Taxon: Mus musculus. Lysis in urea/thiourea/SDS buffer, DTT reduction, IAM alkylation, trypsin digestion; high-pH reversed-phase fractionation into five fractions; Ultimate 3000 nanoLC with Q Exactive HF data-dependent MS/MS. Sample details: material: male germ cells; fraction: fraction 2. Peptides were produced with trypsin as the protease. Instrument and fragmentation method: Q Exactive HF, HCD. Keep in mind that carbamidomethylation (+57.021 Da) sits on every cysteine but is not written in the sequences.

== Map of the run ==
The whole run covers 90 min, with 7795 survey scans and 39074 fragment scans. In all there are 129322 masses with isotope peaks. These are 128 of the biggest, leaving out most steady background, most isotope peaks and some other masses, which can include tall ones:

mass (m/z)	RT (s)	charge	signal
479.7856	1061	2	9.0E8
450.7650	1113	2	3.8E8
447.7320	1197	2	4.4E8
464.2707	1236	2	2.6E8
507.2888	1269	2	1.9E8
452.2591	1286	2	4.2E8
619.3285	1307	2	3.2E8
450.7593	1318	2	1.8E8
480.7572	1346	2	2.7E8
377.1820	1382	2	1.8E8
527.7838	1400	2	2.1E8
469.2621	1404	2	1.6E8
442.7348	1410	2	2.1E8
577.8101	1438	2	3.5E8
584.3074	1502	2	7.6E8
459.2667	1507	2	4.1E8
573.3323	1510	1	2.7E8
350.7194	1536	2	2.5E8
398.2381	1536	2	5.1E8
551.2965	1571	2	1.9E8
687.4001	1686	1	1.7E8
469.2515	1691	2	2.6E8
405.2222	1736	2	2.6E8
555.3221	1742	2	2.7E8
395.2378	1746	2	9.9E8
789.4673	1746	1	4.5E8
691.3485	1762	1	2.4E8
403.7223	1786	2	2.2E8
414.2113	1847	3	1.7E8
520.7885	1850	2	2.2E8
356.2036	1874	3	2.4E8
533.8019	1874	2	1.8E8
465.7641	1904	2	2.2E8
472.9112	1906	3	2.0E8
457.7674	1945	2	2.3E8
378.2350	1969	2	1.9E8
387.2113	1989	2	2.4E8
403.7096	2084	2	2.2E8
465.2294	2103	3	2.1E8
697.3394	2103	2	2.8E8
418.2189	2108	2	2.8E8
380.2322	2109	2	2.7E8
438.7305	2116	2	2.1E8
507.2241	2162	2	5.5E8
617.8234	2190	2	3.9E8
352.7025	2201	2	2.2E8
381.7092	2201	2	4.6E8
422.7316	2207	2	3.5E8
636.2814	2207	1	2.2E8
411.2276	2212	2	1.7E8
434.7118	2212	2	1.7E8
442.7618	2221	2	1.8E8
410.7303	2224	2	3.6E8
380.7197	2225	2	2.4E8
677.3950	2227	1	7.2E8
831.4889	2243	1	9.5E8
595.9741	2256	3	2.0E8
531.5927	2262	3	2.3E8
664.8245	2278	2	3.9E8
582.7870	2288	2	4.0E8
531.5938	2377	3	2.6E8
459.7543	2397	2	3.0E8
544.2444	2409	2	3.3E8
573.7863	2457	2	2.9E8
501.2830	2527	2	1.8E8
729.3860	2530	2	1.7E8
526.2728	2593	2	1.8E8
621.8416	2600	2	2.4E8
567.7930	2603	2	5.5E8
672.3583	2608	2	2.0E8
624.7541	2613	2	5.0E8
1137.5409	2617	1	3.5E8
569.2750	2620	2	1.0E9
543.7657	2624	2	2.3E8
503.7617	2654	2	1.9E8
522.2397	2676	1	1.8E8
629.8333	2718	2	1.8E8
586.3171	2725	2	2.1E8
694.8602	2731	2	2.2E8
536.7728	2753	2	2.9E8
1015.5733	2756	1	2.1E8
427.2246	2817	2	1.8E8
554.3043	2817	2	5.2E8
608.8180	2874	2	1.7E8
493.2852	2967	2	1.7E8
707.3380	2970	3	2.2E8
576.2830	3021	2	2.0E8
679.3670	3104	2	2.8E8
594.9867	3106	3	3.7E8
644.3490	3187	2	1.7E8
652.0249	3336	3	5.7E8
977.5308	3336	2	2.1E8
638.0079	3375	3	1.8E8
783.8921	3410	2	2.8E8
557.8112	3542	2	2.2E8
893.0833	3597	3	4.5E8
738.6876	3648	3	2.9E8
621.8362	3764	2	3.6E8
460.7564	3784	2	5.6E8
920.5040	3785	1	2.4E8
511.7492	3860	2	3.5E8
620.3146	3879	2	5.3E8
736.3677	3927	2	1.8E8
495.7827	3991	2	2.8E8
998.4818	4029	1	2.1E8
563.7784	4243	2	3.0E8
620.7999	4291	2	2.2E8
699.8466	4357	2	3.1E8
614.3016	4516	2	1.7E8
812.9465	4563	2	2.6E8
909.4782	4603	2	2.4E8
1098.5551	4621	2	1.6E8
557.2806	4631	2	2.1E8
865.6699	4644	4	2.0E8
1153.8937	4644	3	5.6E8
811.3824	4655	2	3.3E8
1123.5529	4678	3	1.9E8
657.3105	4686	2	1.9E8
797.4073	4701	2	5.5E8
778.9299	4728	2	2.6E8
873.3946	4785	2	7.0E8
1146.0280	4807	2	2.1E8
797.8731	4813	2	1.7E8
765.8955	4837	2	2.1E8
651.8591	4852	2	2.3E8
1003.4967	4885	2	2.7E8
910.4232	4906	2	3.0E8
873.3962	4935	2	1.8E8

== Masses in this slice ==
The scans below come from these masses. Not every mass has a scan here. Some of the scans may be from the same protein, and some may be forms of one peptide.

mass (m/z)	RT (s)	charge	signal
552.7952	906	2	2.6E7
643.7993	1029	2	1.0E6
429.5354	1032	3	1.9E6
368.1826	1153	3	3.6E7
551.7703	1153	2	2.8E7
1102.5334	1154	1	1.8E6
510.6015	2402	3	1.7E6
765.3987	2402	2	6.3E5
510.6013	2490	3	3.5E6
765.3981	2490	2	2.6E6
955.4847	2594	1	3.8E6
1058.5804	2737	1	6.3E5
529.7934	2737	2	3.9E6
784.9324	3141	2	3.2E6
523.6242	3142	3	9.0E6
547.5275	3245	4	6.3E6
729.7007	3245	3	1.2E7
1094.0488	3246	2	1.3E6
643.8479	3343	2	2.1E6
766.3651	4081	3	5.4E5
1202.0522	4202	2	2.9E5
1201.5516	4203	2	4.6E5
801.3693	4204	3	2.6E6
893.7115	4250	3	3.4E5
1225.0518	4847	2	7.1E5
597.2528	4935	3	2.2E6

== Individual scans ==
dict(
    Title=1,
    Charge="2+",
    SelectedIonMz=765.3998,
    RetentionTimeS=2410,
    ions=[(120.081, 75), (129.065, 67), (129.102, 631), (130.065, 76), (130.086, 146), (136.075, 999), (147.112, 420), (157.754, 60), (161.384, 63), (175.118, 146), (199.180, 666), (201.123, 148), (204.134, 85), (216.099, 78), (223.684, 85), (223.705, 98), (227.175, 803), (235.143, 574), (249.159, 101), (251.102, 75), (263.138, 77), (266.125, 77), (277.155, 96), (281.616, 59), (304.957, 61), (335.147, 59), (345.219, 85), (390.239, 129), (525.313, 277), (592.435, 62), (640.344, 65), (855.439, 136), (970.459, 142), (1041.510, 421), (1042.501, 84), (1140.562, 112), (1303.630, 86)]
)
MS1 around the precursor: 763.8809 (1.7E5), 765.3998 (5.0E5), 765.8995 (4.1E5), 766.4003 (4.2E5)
First choice: LLYVADTNN(deam)HQIK, 0.90; else LLYVADTN(deam)NHQIK, 0.05
Source protein: NHL repeat-containing protein 2 (Nhlrc2, Q8BZW8)
Assignments for the first candidate: 129.102 y1-H2O | 130.086 y1-NH3 | 136.075 immonium Y | 147.112 y1 | 199.180 a2 | 216.099 TN internal | 227.175 b2 | 235.143 YV-CO internal | 249.159 LY-CO internal | 263.138 YV internal | 266.125 HQ internal | 277.155 LY internal | 390.239 b3 | 525.313 y4 | 640.344 y5 | 855.439 y7 | 970.459 y8 | 1041.510 y9 | 1140.562 y10 | 1303.630 y11

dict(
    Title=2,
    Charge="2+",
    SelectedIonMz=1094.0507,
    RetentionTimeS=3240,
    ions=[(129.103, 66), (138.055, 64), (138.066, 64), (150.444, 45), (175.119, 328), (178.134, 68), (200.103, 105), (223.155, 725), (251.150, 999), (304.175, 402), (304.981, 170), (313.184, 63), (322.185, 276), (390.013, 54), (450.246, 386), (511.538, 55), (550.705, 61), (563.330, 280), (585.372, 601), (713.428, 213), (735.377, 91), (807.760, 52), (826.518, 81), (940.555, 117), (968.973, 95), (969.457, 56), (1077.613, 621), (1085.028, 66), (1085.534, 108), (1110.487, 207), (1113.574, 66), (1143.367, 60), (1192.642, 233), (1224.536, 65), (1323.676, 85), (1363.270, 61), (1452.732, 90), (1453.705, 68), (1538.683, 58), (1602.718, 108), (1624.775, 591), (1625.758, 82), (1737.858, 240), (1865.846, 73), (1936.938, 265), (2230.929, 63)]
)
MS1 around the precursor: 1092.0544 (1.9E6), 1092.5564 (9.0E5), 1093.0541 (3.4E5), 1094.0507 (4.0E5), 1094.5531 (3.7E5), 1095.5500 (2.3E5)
First choice: HLAQIGDEMDHNIQPTLVR, 0.99
Source protein: BH3-interacting domain death agonist (Bid, P70444)
Assignments: 175.119 y1 | 200.103 AQ internal | 223.155 a2 | 251.150 b2 | 304.175 b3-H2O | 313.184 LAQ internal | 322.185 b3 | 450.246 b4 | 563.330 b5 | 585.372 y5 | 713.428 y6 | 735.377 b7 | 826.518 y7 | 940.555 y8 | 968.973 y17^2+ | 1077.613 y9 | 1085.534 p-NH3^2+ | 1110.487 b10 | 1192.642 y10 | 1323.676 y11 | 1452.732 y12 | 1602.718 b14 | 1624.775 y14 | 1737.858 y15 | 1936.938 y17

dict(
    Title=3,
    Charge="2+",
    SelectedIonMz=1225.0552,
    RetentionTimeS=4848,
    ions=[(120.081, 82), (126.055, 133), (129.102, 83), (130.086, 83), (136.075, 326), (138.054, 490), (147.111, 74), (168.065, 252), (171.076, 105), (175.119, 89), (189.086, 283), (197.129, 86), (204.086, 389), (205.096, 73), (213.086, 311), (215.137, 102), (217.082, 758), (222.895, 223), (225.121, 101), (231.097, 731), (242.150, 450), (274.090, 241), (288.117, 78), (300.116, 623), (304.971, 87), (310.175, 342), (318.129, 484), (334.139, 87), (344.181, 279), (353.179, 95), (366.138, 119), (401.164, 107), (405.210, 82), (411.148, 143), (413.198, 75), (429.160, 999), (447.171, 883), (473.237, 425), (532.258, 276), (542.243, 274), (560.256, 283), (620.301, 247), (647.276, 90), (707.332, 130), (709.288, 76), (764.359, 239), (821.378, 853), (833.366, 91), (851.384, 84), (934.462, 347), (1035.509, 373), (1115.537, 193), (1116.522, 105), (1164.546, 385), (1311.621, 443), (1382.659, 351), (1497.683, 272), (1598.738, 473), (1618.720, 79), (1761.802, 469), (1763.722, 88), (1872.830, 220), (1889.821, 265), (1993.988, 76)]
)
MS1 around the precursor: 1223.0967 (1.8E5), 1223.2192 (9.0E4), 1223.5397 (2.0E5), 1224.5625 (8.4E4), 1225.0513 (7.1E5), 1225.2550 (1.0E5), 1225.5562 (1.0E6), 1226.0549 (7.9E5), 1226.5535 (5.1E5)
First choice: SETEIQYTDAFETLGGSFYYK, 0.99
Source protein: Testis expressed gene 16 (Tex16, F6Z198)
Assignments: 120.081 immonium F | 129.102 y1-H2O | 130.086 y1-NH3 | 136.075 immonium Y | 147.111 y1 | 189.086 a2 | 197.129 TL-H2O internal | 213.086 ET-H2O internal | 215.137 TL internal | 217.082 b2 | 231.097 ET internal | 242.150 IQ internal | 288.117 TDA internal | 300.116 b3-H2O | 310.175 y2 | 318.129 b3 | 334.139 DAF internal | 344.181 TEI internal | 405.210 IQY internal | 429.160 b4-H2O | 447.171 b4 | 473.237 y3 | 532.258 a5 | 542.243 b5-H2O | 560.256 b5 | 620.301 y4 | 707.332 y5 | 764.359 y6 | 821.378 y7 | 833.366 b7-H2O | 851.384 b7 | 934.462 y8 | 1035.509 y9 | 1164.546 y10 | 1311.621 y11 | 1382.659 y12 | 1497.683 y13 | 1598.738 y14 | 1761.802 y15 | 1872.830 y16-NH3

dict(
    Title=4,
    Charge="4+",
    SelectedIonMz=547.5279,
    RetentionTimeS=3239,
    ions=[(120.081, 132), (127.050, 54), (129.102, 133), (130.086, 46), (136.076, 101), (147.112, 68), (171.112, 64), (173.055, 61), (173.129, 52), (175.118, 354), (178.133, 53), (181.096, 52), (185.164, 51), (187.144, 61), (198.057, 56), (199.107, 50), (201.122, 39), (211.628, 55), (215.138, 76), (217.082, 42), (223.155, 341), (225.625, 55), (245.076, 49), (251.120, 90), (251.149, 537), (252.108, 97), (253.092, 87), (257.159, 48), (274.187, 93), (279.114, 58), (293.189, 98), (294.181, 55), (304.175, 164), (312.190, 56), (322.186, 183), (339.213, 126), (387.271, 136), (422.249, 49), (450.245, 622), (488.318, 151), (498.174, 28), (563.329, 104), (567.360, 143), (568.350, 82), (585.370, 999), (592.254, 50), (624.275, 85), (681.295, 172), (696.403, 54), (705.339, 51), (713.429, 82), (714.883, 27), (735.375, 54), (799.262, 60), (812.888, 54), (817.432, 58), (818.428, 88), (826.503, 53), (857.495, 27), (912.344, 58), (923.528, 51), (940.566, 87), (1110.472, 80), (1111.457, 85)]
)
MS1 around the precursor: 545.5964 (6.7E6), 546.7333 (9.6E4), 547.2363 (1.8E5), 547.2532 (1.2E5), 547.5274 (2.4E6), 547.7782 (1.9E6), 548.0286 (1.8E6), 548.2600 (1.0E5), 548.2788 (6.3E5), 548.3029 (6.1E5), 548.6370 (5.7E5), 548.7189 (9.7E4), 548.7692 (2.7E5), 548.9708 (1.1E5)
The same neutral mass as scan 2, at another charge and at about the same time. Shared peaks include that scan's b2, b3, b4, b5, b7, y1, y5 and y6.
First choice: HLAQIGDEMDHNIQPTLVR, 0.99
Source protein: BH3-interacting domain death agonist (Bid, P70444)
Assignments: 171.112 IG internal | 173.055 GD internal | 175.118 y1 | 181.096 PT-H2O internal | 187.144 TL-CO internal | 199.107 PT internal | 215.138 TL internal | 217.082 DE-CO internal | 223.155 a2 | 225.625 b4^2+ | 245.076 DE internal | 251.149 b2 | 252.108 HN internal | 253.092 DH internal | 257.159 y2-NH3 | 274.187 y2 | 293.189 y5^2+ | 294.181 PTL-H2O internal | 304.175 b3-H2O | 312.190 PTL internal | 322.186 b3 | 387.271 y3 | 422.249 a4 | 450.245 b4 | 488.318 y4 | 498.174 MDHN internal | 563.329 b5 | 567.360 y5-H2O | 585.370 y5 | 624.275 b11^2+ | 681.295 b12^2+ | 696.403 y6-NH3 | 713.429 y6 | 735.375 b7 | 812.888 y14^2+ | 923.528 y8-NH3

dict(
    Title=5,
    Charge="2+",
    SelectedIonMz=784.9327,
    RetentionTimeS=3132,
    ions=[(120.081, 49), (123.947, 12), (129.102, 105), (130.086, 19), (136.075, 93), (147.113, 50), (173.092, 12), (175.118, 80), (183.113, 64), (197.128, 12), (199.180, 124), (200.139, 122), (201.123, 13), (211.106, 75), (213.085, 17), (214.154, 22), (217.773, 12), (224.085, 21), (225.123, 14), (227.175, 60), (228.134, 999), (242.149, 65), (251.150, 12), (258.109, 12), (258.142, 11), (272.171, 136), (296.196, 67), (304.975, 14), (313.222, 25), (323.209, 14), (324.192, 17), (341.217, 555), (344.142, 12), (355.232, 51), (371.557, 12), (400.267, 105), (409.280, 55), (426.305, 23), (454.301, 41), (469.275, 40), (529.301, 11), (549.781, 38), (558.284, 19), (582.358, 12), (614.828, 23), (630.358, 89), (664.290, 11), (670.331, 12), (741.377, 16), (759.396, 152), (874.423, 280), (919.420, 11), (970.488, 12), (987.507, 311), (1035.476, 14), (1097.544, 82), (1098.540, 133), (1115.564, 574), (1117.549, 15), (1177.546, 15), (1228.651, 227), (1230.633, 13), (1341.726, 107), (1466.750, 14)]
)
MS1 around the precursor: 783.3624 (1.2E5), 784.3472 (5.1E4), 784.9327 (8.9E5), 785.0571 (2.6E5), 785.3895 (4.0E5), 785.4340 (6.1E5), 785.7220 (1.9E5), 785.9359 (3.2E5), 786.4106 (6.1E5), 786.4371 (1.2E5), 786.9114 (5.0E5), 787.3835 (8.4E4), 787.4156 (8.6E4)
First choice: INLIQIDETEKPR, 0.99
Source protein: Testis expressed gene 16 (Tex16, F6Z198)
Assignments: 175.118 y1 | 199.180 LI-CO internal | 200.139 a2 | 211.106 b2-NH3 | 214.154 IQ-CO internal | 227.175 LI internal | 228.134 b2 | 242.149 IQ internal | 258.142 EK internal | 272.171 y2 | 313.222 a3 | 323.209 b3-H2O | 324.192 b3-NH3 | 341.217 b3 | 355.232 LIQ internal | 400.267 y3 | 426.305 a4 | 454.301 b4 | 469.275 NLIQ internal | 558.284 y9^2+ | 582.358 b5 | 614.828 y10^2+ | 630.358 y5 | 759.396 y6 | 874.423 y7 | 970.488 y8-NH3 | 987.507 y8 | 1098.540 y9-NH3 | 1115.564 y9 | 1228.651 y10 | 1341.726 y11

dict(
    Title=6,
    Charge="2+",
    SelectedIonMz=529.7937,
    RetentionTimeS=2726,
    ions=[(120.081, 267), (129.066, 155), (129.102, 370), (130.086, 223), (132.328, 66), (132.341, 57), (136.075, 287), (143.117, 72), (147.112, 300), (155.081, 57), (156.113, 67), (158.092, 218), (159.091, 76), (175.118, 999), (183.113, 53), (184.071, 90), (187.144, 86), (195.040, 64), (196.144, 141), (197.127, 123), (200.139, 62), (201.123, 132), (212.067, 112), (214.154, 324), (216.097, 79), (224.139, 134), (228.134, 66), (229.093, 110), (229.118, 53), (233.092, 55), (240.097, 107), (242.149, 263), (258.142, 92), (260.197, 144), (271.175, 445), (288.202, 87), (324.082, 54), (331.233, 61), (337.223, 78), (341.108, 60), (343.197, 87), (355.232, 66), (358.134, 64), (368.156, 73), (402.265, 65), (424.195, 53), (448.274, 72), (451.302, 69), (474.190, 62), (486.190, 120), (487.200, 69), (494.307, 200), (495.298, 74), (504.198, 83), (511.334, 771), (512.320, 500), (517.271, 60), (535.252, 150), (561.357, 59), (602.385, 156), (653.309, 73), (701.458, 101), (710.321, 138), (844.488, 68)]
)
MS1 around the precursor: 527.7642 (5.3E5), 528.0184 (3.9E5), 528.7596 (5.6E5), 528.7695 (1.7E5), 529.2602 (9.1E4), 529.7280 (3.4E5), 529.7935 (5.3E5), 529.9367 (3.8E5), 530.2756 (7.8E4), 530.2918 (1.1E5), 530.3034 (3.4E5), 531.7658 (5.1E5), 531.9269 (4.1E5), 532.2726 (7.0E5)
First choice: NNEVSLAALK, 0.90
Source protein: Protein MON2 homolog (Mon2, Q80TL7)
Assignments: 129.102 y1-H2O | 130.086 y1-NH3 | 147.112 y1 | 212.067 b2-NH3 | 229.093 b2 | 260.197 y2 | 331.233 y3 | 341.108 b3-NH3 | 358.134 b3 | 402.265 y4 | 602.385 y6 | 701.458 y7

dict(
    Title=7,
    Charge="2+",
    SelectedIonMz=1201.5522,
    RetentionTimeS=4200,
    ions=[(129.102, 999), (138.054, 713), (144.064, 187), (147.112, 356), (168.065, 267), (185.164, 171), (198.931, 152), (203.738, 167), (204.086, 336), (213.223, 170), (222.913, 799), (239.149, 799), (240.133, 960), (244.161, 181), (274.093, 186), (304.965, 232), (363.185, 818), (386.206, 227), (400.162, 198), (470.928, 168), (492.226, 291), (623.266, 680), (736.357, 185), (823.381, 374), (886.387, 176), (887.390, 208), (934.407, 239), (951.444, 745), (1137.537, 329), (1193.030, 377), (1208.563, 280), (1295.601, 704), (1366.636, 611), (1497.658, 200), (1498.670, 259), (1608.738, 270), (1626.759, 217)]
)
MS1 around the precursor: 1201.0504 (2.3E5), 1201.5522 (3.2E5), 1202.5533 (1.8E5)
First choice: QKEENFQMASASVQSLMESEK isolated at M+1, 0.99
Source protein: Testis expressed gene 16 (Tex16, F6Z198)
Assignments: 129.102 y1-H2O | 147.112 y1 | 239.149 b2-H2O | 240.133 b2-NH3 | 363.185 y3 | 386.206 b3 | 492.226 y4 | 623.266 y5 | 736.357 y6 | 823.381 y7 | 886.387 b7-H2O | 887.390 b7-NH3 | 934.407 y8-NH3 | 951.444 y8 | 1137.537 y10 | 1208.563 y11 | 1295.601 y12 | 1366.636 y13 | 1497.658 y14 | 1498.670 y14 iso1 | 1608.738 y15-NH3

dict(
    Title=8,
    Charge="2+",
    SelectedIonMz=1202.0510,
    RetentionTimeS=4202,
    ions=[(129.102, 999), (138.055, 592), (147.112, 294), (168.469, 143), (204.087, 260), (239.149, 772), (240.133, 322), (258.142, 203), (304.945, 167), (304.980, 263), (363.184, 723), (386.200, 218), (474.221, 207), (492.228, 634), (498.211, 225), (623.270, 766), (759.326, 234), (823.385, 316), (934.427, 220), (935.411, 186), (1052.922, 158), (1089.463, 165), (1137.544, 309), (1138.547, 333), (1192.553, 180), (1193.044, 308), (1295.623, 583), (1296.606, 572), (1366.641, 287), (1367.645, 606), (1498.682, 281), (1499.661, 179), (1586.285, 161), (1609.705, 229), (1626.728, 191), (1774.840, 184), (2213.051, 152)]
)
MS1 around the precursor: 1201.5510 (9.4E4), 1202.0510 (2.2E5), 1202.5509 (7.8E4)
First choice: QKEENFQMASASVQSLMESEK isolated at M+2, 0.85
Source protein: Testis expressed gene 16 (Tex16, F6Z198)
Assignments: 129.102 y1-H2O | 147.112 y1 | 239.149 b2-H2O | 240.133 b2-NH3 | 258.142 y2-H2O | 363.184 y3 | 386.200 b3 | 474.221 y4-H2O | 492.228 y4 | 498.211 b4-NH3 | 623.270 y5 | 759.326 b6-NH3 | 823.385 y7 | 934.427 y8-NH3 | 935.411 y17-NH3^2+ | 1089.463 b9-NH3 | 1137.544 y10 | 1138.547 y10 iso1 | 1192.553 p-NH3^2+ | 1193.044 p-NH3^2+ iso1 | 1295.623 y12 | 1366.641 y13 | 1367.645 y13 iso1

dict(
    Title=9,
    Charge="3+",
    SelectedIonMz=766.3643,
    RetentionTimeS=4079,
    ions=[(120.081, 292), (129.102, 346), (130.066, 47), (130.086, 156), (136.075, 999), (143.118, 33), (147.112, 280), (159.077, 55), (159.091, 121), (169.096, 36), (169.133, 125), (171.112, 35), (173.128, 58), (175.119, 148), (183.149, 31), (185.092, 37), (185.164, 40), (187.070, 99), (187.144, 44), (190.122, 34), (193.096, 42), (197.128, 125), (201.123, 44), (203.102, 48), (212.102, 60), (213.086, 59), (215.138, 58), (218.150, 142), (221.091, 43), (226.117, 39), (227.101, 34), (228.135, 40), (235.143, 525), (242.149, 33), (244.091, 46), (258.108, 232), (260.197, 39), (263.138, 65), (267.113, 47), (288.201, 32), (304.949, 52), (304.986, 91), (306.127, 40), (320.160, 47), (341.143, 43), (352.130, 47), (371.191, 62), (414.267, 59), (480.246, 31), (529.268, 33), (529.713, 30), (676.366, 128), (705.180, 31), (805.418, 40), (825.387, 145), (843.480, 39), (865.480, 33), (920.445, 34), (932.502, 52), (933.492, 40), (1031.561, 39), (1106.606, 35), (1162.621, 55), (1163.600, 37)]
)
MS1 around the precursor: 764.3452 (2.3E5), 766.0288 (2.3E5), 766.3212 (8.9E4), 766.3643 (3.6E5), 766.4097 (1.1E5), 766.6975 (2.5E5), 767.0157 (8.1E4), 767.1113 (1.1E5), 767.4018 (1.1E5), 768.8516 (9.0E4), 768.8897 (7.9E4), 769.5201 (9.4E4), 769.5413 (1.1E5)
First choice: YVGYMYETLDQKEPVFDAK isolated at M+1, 0.90
Source protein: DNA polymerase zeta catalytic subunit (Rev3l, Q61493)
Assignments: 120.081 immonium F | 129.102 y1-H2O | 130.086 y1-NH3 | 136.075 immonium Y | 147.112 y1 | 159.077 DA-CO internal | 169.133 PV-CO internal | 187.070 DA internal | 187.144 TL-CO internal | 193.096 GY-CO internal | 197.128 PV internal | 201.123 y2-NH3 | 215.138 TL internal | 218.150 y2 | 221.091 GY internal | 227.101 EP internal | 235.143 a2 | 244.091 DQ internal | 263.138 b2 | 320.160 b3 | 352.130 GYM internal | 480.246 y4 | 676.366 y6 | 933.492 y8

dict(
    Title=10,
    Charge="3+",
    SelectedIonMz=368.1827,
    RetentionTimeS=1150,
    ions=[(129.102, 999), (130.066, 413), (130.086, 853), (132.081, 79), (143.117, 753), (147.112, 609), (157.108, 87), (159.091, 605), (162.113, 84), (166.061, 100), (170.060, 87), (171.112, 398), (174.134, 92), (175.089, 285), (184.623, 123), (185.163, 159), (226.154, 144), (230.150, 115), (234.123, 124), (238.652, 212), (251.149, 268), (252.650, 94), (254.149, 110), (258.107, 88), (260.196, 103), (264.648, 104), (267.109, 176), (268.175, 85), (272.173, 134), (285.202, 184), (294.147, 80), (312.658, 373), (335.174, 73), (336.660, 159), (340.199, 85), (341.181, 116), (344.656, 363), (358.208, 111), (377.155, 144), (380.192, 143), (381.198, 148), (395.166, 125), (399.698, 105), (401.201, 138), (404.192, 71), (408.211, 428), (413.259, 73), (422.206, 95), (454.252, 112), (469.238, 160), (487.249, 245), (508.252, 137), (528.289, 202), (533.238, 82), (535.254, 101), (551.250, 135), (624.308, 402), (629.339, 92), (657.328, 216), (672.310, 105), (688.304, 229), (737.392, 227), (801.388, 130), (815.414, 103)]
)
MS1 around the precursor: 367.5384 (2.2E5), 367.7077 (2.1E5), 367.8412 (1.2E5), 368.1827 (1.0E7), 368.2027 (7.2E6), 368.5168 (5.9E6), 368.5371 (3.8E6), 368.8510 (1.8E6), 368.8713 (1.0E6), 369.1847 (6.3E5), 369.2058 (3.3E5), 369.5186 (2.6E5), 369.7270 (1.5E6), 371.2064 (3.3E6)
First choice: MAVLHEQM(ox)K, 0.99
Source protein: Nuclear autoantigenic sperm protein (Nasp, Q99MD9)
Assignments: 129.102 y1-H2O | 130.086 y1-NH3 | 147.112 y1 | 175.089 a2 | 230.150 y2-CH4SO | 294.147 y2 | 312.658 y5-CH4SO^2+ | 344.656 y5^2+ | 358.208 y3-CH4SO | 377.155 HEQ-H2O internal | 380.192 LHE internal | 395.166 HEQ internal | 401.201 y6^2+ | 404.192 y3-H2O | 422.206 y3 | 487.249 y4-CH4SO | 508.252 LHEQ internal | 533.238 y4-H2O | 551.250 y4 | 624.308 y5-CH4SO | 688.304 y5 | 737.392 y6-CH4SO | 801.388 y6

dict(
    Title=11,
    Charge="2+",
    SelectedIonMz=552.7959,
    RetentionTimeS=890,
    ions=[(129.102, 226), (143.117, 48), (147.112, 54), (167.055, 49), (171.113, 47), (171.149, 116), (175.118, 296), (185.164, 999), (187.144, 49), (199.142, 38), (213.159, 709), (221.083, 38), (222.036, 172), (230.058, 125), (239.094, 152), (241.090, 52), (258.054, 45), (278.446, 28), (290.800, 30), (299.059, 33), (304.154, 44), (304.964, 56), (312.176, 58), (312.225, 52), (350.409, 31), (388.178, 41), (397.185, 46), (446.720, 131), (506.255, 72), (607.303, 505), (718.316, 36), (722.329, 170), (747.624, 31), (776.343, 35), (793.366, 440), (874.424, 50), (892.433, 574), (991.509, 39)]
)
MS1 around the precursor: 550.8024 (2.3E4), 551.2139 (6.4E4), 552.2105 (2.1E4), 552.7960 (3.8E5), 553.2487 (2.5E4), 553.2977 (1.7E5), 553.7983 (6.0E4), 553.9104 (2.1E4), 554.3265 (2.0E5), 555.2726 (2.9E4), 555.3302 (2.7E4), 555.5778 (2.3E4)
First choice: LVVADTGHHR, 0.99
Source protein: NHL repeat-containing protein 2 (Nhlrc2, Q8BZW8)
Assignments: 143.117 VA-CO internal | 171.113 VA internal | 171.149 VV-CO internal | 175.118 y1 | 185.164 a2 | 199.142 VV internal | 213.159 b2 | 304.154 y5^2+ | 312.176 y2 | 312.225 b3 | 388.178 y7-H2O^2+ | 397.185 y7^2+ | 446.720 y8^2+ | 506.255 y4 | 607.303 y5 | 722.329 y6 | 776.343 y7-NH3 | 793.366 y7 | 874.424 y8-H2O | 892.433 y8 | 991.509 y9

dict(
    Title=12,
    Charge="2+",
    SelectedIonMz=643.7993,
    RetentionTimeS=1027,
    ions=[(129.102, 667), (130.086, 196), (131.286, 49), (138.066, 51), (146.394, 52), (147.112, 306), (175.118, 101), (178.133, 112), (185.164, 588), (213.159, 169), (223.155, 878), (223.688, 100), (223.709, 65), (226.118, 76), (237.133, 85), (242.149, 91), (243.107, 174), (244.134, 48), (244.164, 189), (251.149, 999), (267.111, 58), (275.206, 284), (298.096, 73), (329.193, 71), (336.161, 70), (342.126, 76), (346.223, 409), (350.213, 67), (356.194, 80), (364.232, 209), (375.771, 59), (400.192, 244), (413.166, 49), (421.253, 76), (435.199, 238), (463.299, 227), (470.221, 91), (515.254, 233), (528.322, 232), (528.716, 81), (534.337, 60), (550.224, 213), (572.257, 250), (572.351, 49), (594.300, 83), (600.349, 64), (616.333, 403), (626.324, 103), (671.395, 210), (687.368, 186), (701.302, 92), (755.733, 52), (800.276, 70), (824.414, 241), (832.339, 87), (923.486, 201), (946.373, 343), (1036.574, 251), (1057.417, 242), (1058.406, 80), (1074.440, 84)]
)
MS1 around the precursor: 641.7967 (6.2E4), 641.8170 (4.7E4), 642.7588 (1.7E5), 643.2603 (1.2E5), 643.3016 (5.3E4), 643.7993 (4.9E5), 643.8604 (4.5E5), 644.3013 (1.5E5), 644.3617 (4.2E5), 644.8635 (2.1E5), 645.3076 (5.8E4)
First choice: VLQNMEHCQK, 0.99
Source protein: Protein SAAL1 (Saal1, Q9D2C2)
Assignments: 129.102 y1-H2O | 130.086 y1-NH3 | 147.112 y1 | 185.164 a2 | 213.159 b2 | 356.194 LQN internal | 435.199 y3 | 528.716 y8-H2O^2+ | 572.257 y4 | 701.302 y5 | 832.339 y6 | 946.373 y7 | 1057.417 y8-NH3 | 1074.440 y8
Another precursor seems to contribute: HLLVHAPEDKK, 2+, precursor 643.86. Ions: 251.149 b2 | 275.206 y2 | 364.232 b3 | 463.299 b4 | 671.395 b6 | 687.368 y6 | 923.486 y8 | 1036.574 y9

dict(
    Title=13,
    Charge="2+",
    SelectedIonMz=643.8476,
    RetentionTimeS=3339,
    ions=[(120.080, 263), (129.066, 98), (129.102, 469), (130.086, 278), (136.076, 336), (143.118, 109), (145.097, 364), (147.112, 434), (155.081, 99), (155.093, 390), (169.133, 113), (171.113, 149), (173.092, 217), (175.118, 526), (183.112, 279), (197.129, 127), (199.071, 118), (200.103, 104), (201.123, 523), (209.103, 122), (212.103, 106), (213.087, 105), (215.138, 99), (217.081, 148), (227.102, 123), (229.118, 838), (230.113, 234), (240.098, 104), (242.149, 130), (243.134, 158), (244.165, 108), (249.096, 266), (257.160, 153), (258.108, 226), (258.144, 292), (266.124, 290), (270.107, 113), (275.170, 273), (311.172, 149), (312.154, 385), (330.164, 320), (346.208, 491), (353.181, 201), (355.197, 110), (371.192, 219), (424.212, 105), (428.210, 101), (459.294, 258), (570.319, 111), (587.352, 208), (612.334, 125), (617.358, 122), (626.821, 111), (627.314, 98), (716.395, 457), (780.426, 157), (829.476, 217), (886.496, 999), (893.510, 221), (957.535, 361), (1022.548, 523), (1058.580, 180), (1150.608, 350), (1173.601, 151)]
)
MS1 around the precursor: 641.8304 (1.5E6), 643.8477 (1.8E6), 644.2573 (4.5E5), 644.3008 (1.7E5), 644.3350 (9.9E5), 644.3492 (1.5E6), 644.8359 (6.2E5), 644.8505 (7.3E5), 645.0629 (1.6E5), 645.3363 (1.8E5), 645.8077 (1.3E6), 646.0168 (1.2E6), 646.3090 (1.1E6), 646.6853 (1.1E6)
First choice: LDTAGLEQLAQK, 0.99
Source protein: Alanine--tRNA ligase, mitochondrial (Aars2, Q14CH7)
Assignments: 129.066 AG internal | 129.102 y1-H2O | 130.086 y1-NH3 | 143.118 GL-CO internal | 145.097 TA-CO internal | 147.112 y1 | 155.081 TA-H2O internal | 171.113 GL internal | 173.092 TA internal | 199.071 DT-H2O internal | 200.103 AQ internal | 201.123 a2 | 212.103 TAG-H2O internal | 215.138 LE-CO internal | 217.081 DT internal | 229.118 b2 | 230.113 TAG internal | 240.098 EQ-H2O internal | 242.149 QL internal | 243.134 LE internal | 257.160 y2-H2O | 258.108 EQ internal | 258.144 y2-NH3 | 275.170 y2 | 312.154 b3-H2O | 330.164 b3 | 346.208 y3 | 353.181 LEQ-H2O internal | 371.192 LEQ internal | 428.210 GLEQ internal | 459.294 y4 | 570.319 y5-NH3 | 587.352 y5 | 716.395 y6 | 829.476 y7 | 886.496 y8 | 957.535 y9 | 1058.580 y10 | 1173.601 y11

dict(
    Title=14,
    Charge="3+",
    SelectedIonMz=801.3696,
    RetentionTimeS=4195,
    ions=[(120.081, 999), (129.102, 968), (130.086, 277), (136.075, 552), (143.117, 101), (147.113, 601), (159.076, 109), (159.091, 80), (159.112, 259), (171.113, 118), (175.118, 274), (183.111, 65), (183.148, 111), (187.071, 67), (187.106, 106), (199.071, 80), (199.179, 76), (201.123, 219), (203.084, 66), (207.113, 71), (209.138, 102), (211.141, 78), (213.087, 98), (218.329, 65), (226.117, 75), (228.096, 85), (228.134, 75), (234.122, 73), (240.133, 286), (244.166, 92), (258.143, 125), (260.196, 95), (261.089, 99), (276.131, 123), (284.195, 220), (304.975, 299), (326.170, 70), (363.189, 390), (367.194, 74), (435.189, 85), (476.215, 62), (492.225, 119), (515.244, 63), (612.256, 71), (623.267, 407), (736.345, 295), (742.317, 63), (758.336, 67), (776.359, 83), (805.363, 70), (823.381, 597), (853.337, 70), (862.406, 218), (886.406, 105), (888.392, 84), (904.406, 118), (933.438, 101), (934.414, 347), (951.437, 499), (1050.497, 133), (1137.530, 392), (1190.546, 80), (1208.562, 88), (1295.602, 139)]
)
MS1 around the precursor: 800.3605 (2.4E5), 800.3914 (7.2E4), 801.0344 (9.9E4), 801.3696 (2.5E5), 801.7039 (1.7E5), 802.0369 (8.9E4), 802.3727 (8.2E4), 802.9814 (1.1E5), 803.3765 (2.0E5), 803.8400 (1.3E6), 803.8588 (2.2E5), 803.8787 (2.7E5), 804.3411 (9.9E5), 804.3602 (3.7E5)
First choice: QKEENFQMASASVQSLMESEK isolated at M+1, 0.99
Source protein: Testis expressed gene 16 (Tex16, F6Z198)
Assignments: 120.081 b2-H2O^2+ | 129.102 y1-H2O | 130.086 y1-NH3 | 147.113 y1 | 159.076 AS internal | 159.112 SV-CO internal | 183.111 SL-H2O internal | 187.106 SV internal | 201.123 SL internal | 203.084 MA internal | 228.134 VQ internal | 240.133 b2-NH3 | 258.143 y2-H2O | 261.089 ME internal | 276.131 FQ internal | 363.189 y3 | 476.215 y8^2+ | 492.225 y4 | 515.244 b4 | 612.256 b5-NH3 | 623.267 y5 | 736.345 y6 | 758.336 b6-H2O | 776.359 b6 | 805.363 y7-H2O | 823.381 y7 | 886.406 b7-H2O | 904.406 b7 | 933.438 y8-H2O | 934.414 y8-NH3 | 951.437 y8 | 1050.497 y9 | 1137.530 y10 | 1190.546 y11-H2O | 1208.562 y11 | 1295.602 y12

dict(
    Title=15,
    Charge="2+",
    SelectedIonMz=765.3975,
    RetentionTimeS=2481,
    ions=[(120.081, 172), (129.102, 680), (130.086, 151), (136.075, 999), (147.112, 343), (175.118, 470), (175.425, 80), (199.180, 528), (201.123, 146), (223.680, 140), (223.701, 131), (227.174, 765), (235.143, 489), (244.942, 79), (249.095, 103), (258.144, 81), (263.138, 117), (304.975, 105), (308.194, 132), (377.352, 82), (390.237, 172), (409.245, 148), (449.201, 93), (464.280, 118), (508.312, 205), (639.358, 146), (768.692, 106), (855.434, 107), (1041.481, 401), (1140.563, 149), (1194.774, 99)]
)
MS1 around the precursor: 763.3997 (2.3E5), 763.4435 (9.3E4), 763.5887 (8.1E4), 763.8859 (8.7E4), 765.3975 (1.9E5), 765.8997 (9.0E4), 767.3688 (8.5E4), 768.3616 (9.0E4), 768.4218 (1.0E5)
The same precursor as scan 1. A modification may sit on another residue here, which would move the fragments between the two sites. Shared peaks include scan 1's b2, b3, y1, y7 and y10.
First choice: LLYVADTN(deam)NHQIK, 0.95
Source protein: NHL repeat-containing protein 2 (Nhlrc2, Q8BZW8)
Assignments: 129.102 y1-H2O | 130.086 y1-NH3 | 136.075 immonium Y | 147.112 y1 | 199.180 a2 | 227.174 b2 | 235.143 YV-CO internal | 263.138 YV internal | 390.237 b3 | 449.201 YVAD internal | 639.358 y5 | 855.434 y7 | 1041.481 y9 | 1140.563 y10

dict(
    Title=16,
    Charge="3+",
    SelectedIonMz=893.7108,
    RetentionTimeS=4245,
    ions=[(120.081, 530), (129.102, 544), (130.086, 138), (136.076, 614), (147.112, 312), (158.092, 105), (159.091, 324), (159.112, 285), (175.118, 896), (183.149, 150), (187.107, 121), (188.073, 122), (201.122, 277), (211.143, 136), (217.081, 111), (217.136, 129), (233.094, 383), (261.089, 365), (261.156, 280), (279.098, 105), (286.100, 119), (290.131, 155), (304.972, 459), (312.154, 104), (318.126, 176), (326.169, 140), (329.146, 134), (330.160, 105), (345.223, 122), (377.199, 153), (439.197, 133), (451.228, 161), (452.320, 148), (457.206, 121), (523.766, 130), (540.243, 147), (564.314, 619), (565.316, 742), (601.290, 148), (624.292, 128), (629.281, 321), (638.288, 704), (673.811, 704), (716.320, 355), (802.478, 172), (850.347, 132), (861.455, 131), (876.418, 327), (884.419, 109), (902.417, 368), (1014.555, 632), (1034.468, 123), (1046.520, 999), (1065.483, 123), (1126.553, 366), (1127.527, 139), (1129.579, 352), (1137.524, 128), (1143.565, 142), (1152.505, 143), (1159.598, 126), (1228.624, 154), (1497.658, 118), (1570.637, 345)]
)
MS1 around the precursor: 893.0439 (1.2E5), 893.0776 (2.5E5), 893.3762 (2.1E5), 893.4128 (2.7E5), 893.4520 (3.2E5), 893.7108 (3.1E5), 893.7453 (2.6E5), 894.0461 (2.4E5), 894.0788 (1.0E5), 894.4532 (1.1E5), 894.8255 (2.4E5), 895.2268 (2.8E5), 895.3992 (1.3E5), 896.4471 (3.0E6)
First choice: MESESLWMISDSESYSVDSHTEK isolated at M+2, 0.90
Source protein: Testis expressed gene 16 (Tex16, F6Z198)
Assignments: 129.102 y1-H2O | 130.086 y1-NH3 | 136.076 immonium Y | 147.112 y1 | 159.091 immonium W | 233.094 a2 | 261.089 b2 | 377.199 y3 | 601.290 y5 | 716.320 y6 | 884.419 y8-H2O | 902.417 y8 | 1065.483 y9 | 1152.505 y10 | 1570.637 y14

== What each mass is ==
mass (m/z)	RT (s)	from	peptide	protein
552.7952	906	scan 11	LVVADTGHHR	Nhlrc2
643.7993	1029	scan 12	VLQNMEHCQK	Saal1
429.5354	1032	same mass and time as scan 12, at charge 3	VLQNMEHCQK	Saal1
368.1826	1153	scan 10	MAVLHEQM(ox)K	Nasp
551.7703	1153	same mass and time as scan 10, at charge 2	MAVLHEQM(ox)K	Nasp
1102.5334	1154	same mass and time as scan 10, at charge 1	MAVLHEQM(ox)K	Nasp
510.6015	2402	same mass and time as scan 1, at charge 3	LLYVADTNN(deam)HQIK (site uncertain)	Nhlrc2
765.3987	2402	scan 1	LLYVADTNN(deam)HQIK (site uncertain)	Nhlrc2
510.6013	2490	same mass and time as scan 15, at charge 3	LLYVADTN(deam)NHQIK	Nhlrc2
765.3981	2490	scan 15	LLYVADTN(deam)NHQIK	Nhlrc2
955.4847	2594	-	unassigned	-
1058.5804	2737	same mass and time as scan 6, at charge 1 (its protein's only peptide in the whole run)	NNEVSLAALK	Mon2 (rests on one peptide)
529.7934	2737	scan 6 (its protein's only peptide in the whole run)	NNEVSLAALK	Mon2 (rests on one peptide)
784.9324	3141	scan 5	INLIQIDETEKPR	Tex16
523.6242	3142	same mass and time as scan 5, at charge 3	INLIQIDETEKPR	Tex16
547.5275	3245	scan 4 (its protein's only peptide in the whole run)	HLAQIGDEMDHNIQPTLVR	Bid (rests on one peptide)
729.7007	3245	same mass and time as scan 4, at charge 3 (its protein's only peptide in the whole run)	HLAQIGDEMDHNIQPTLVR	Bid (rests on one peptide)
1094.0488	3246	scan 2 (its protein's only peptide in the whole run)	HLAQIGDEMDHNIQPTLVR	Bid (rests on one peptide)
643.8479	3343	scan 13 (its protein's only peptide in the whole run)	LDTAGLEQLAQK	Aars2 (rests on one peptide)
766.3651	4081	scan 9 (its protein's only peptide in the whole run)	YVGYMYETLDQKEPVFDAK isolated at M+1	Rev3l (rests on one peptide)
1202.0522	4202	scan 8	QKEENFQMASASVQSLMESEK isolated at M+2	Tex16
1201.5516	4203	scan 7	QKEENFQMASASVQSLMESEK isolated at M+1	Tex16
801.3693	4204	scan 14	QKEENFQMASASVQSLMESEK isolated at M+1	Tex16
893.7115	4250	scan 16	MESESLWMISDSESYSVDSHTEK isolated at M+2	Tex16
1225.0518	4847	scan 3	SETEIQYTDAFETLGGSFYYK	Tex16
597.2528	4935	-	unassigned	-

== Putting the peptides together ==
- Scans 1, 11 and 15: 2 peptides of NHL repeat-containing protein 2 (Nhlrc2, Q8BZW8). These scans cover residues 238-247 and 544-556 of its 725 residues.
- Scans 3, 5, 7, 8, 14 and 16: 4 peptides of Testis expressed gene 16 (Tex16, F6Z198). These scans cover residues 128-148, 281-301, 304-326 and 334-346 of its 1435 residues.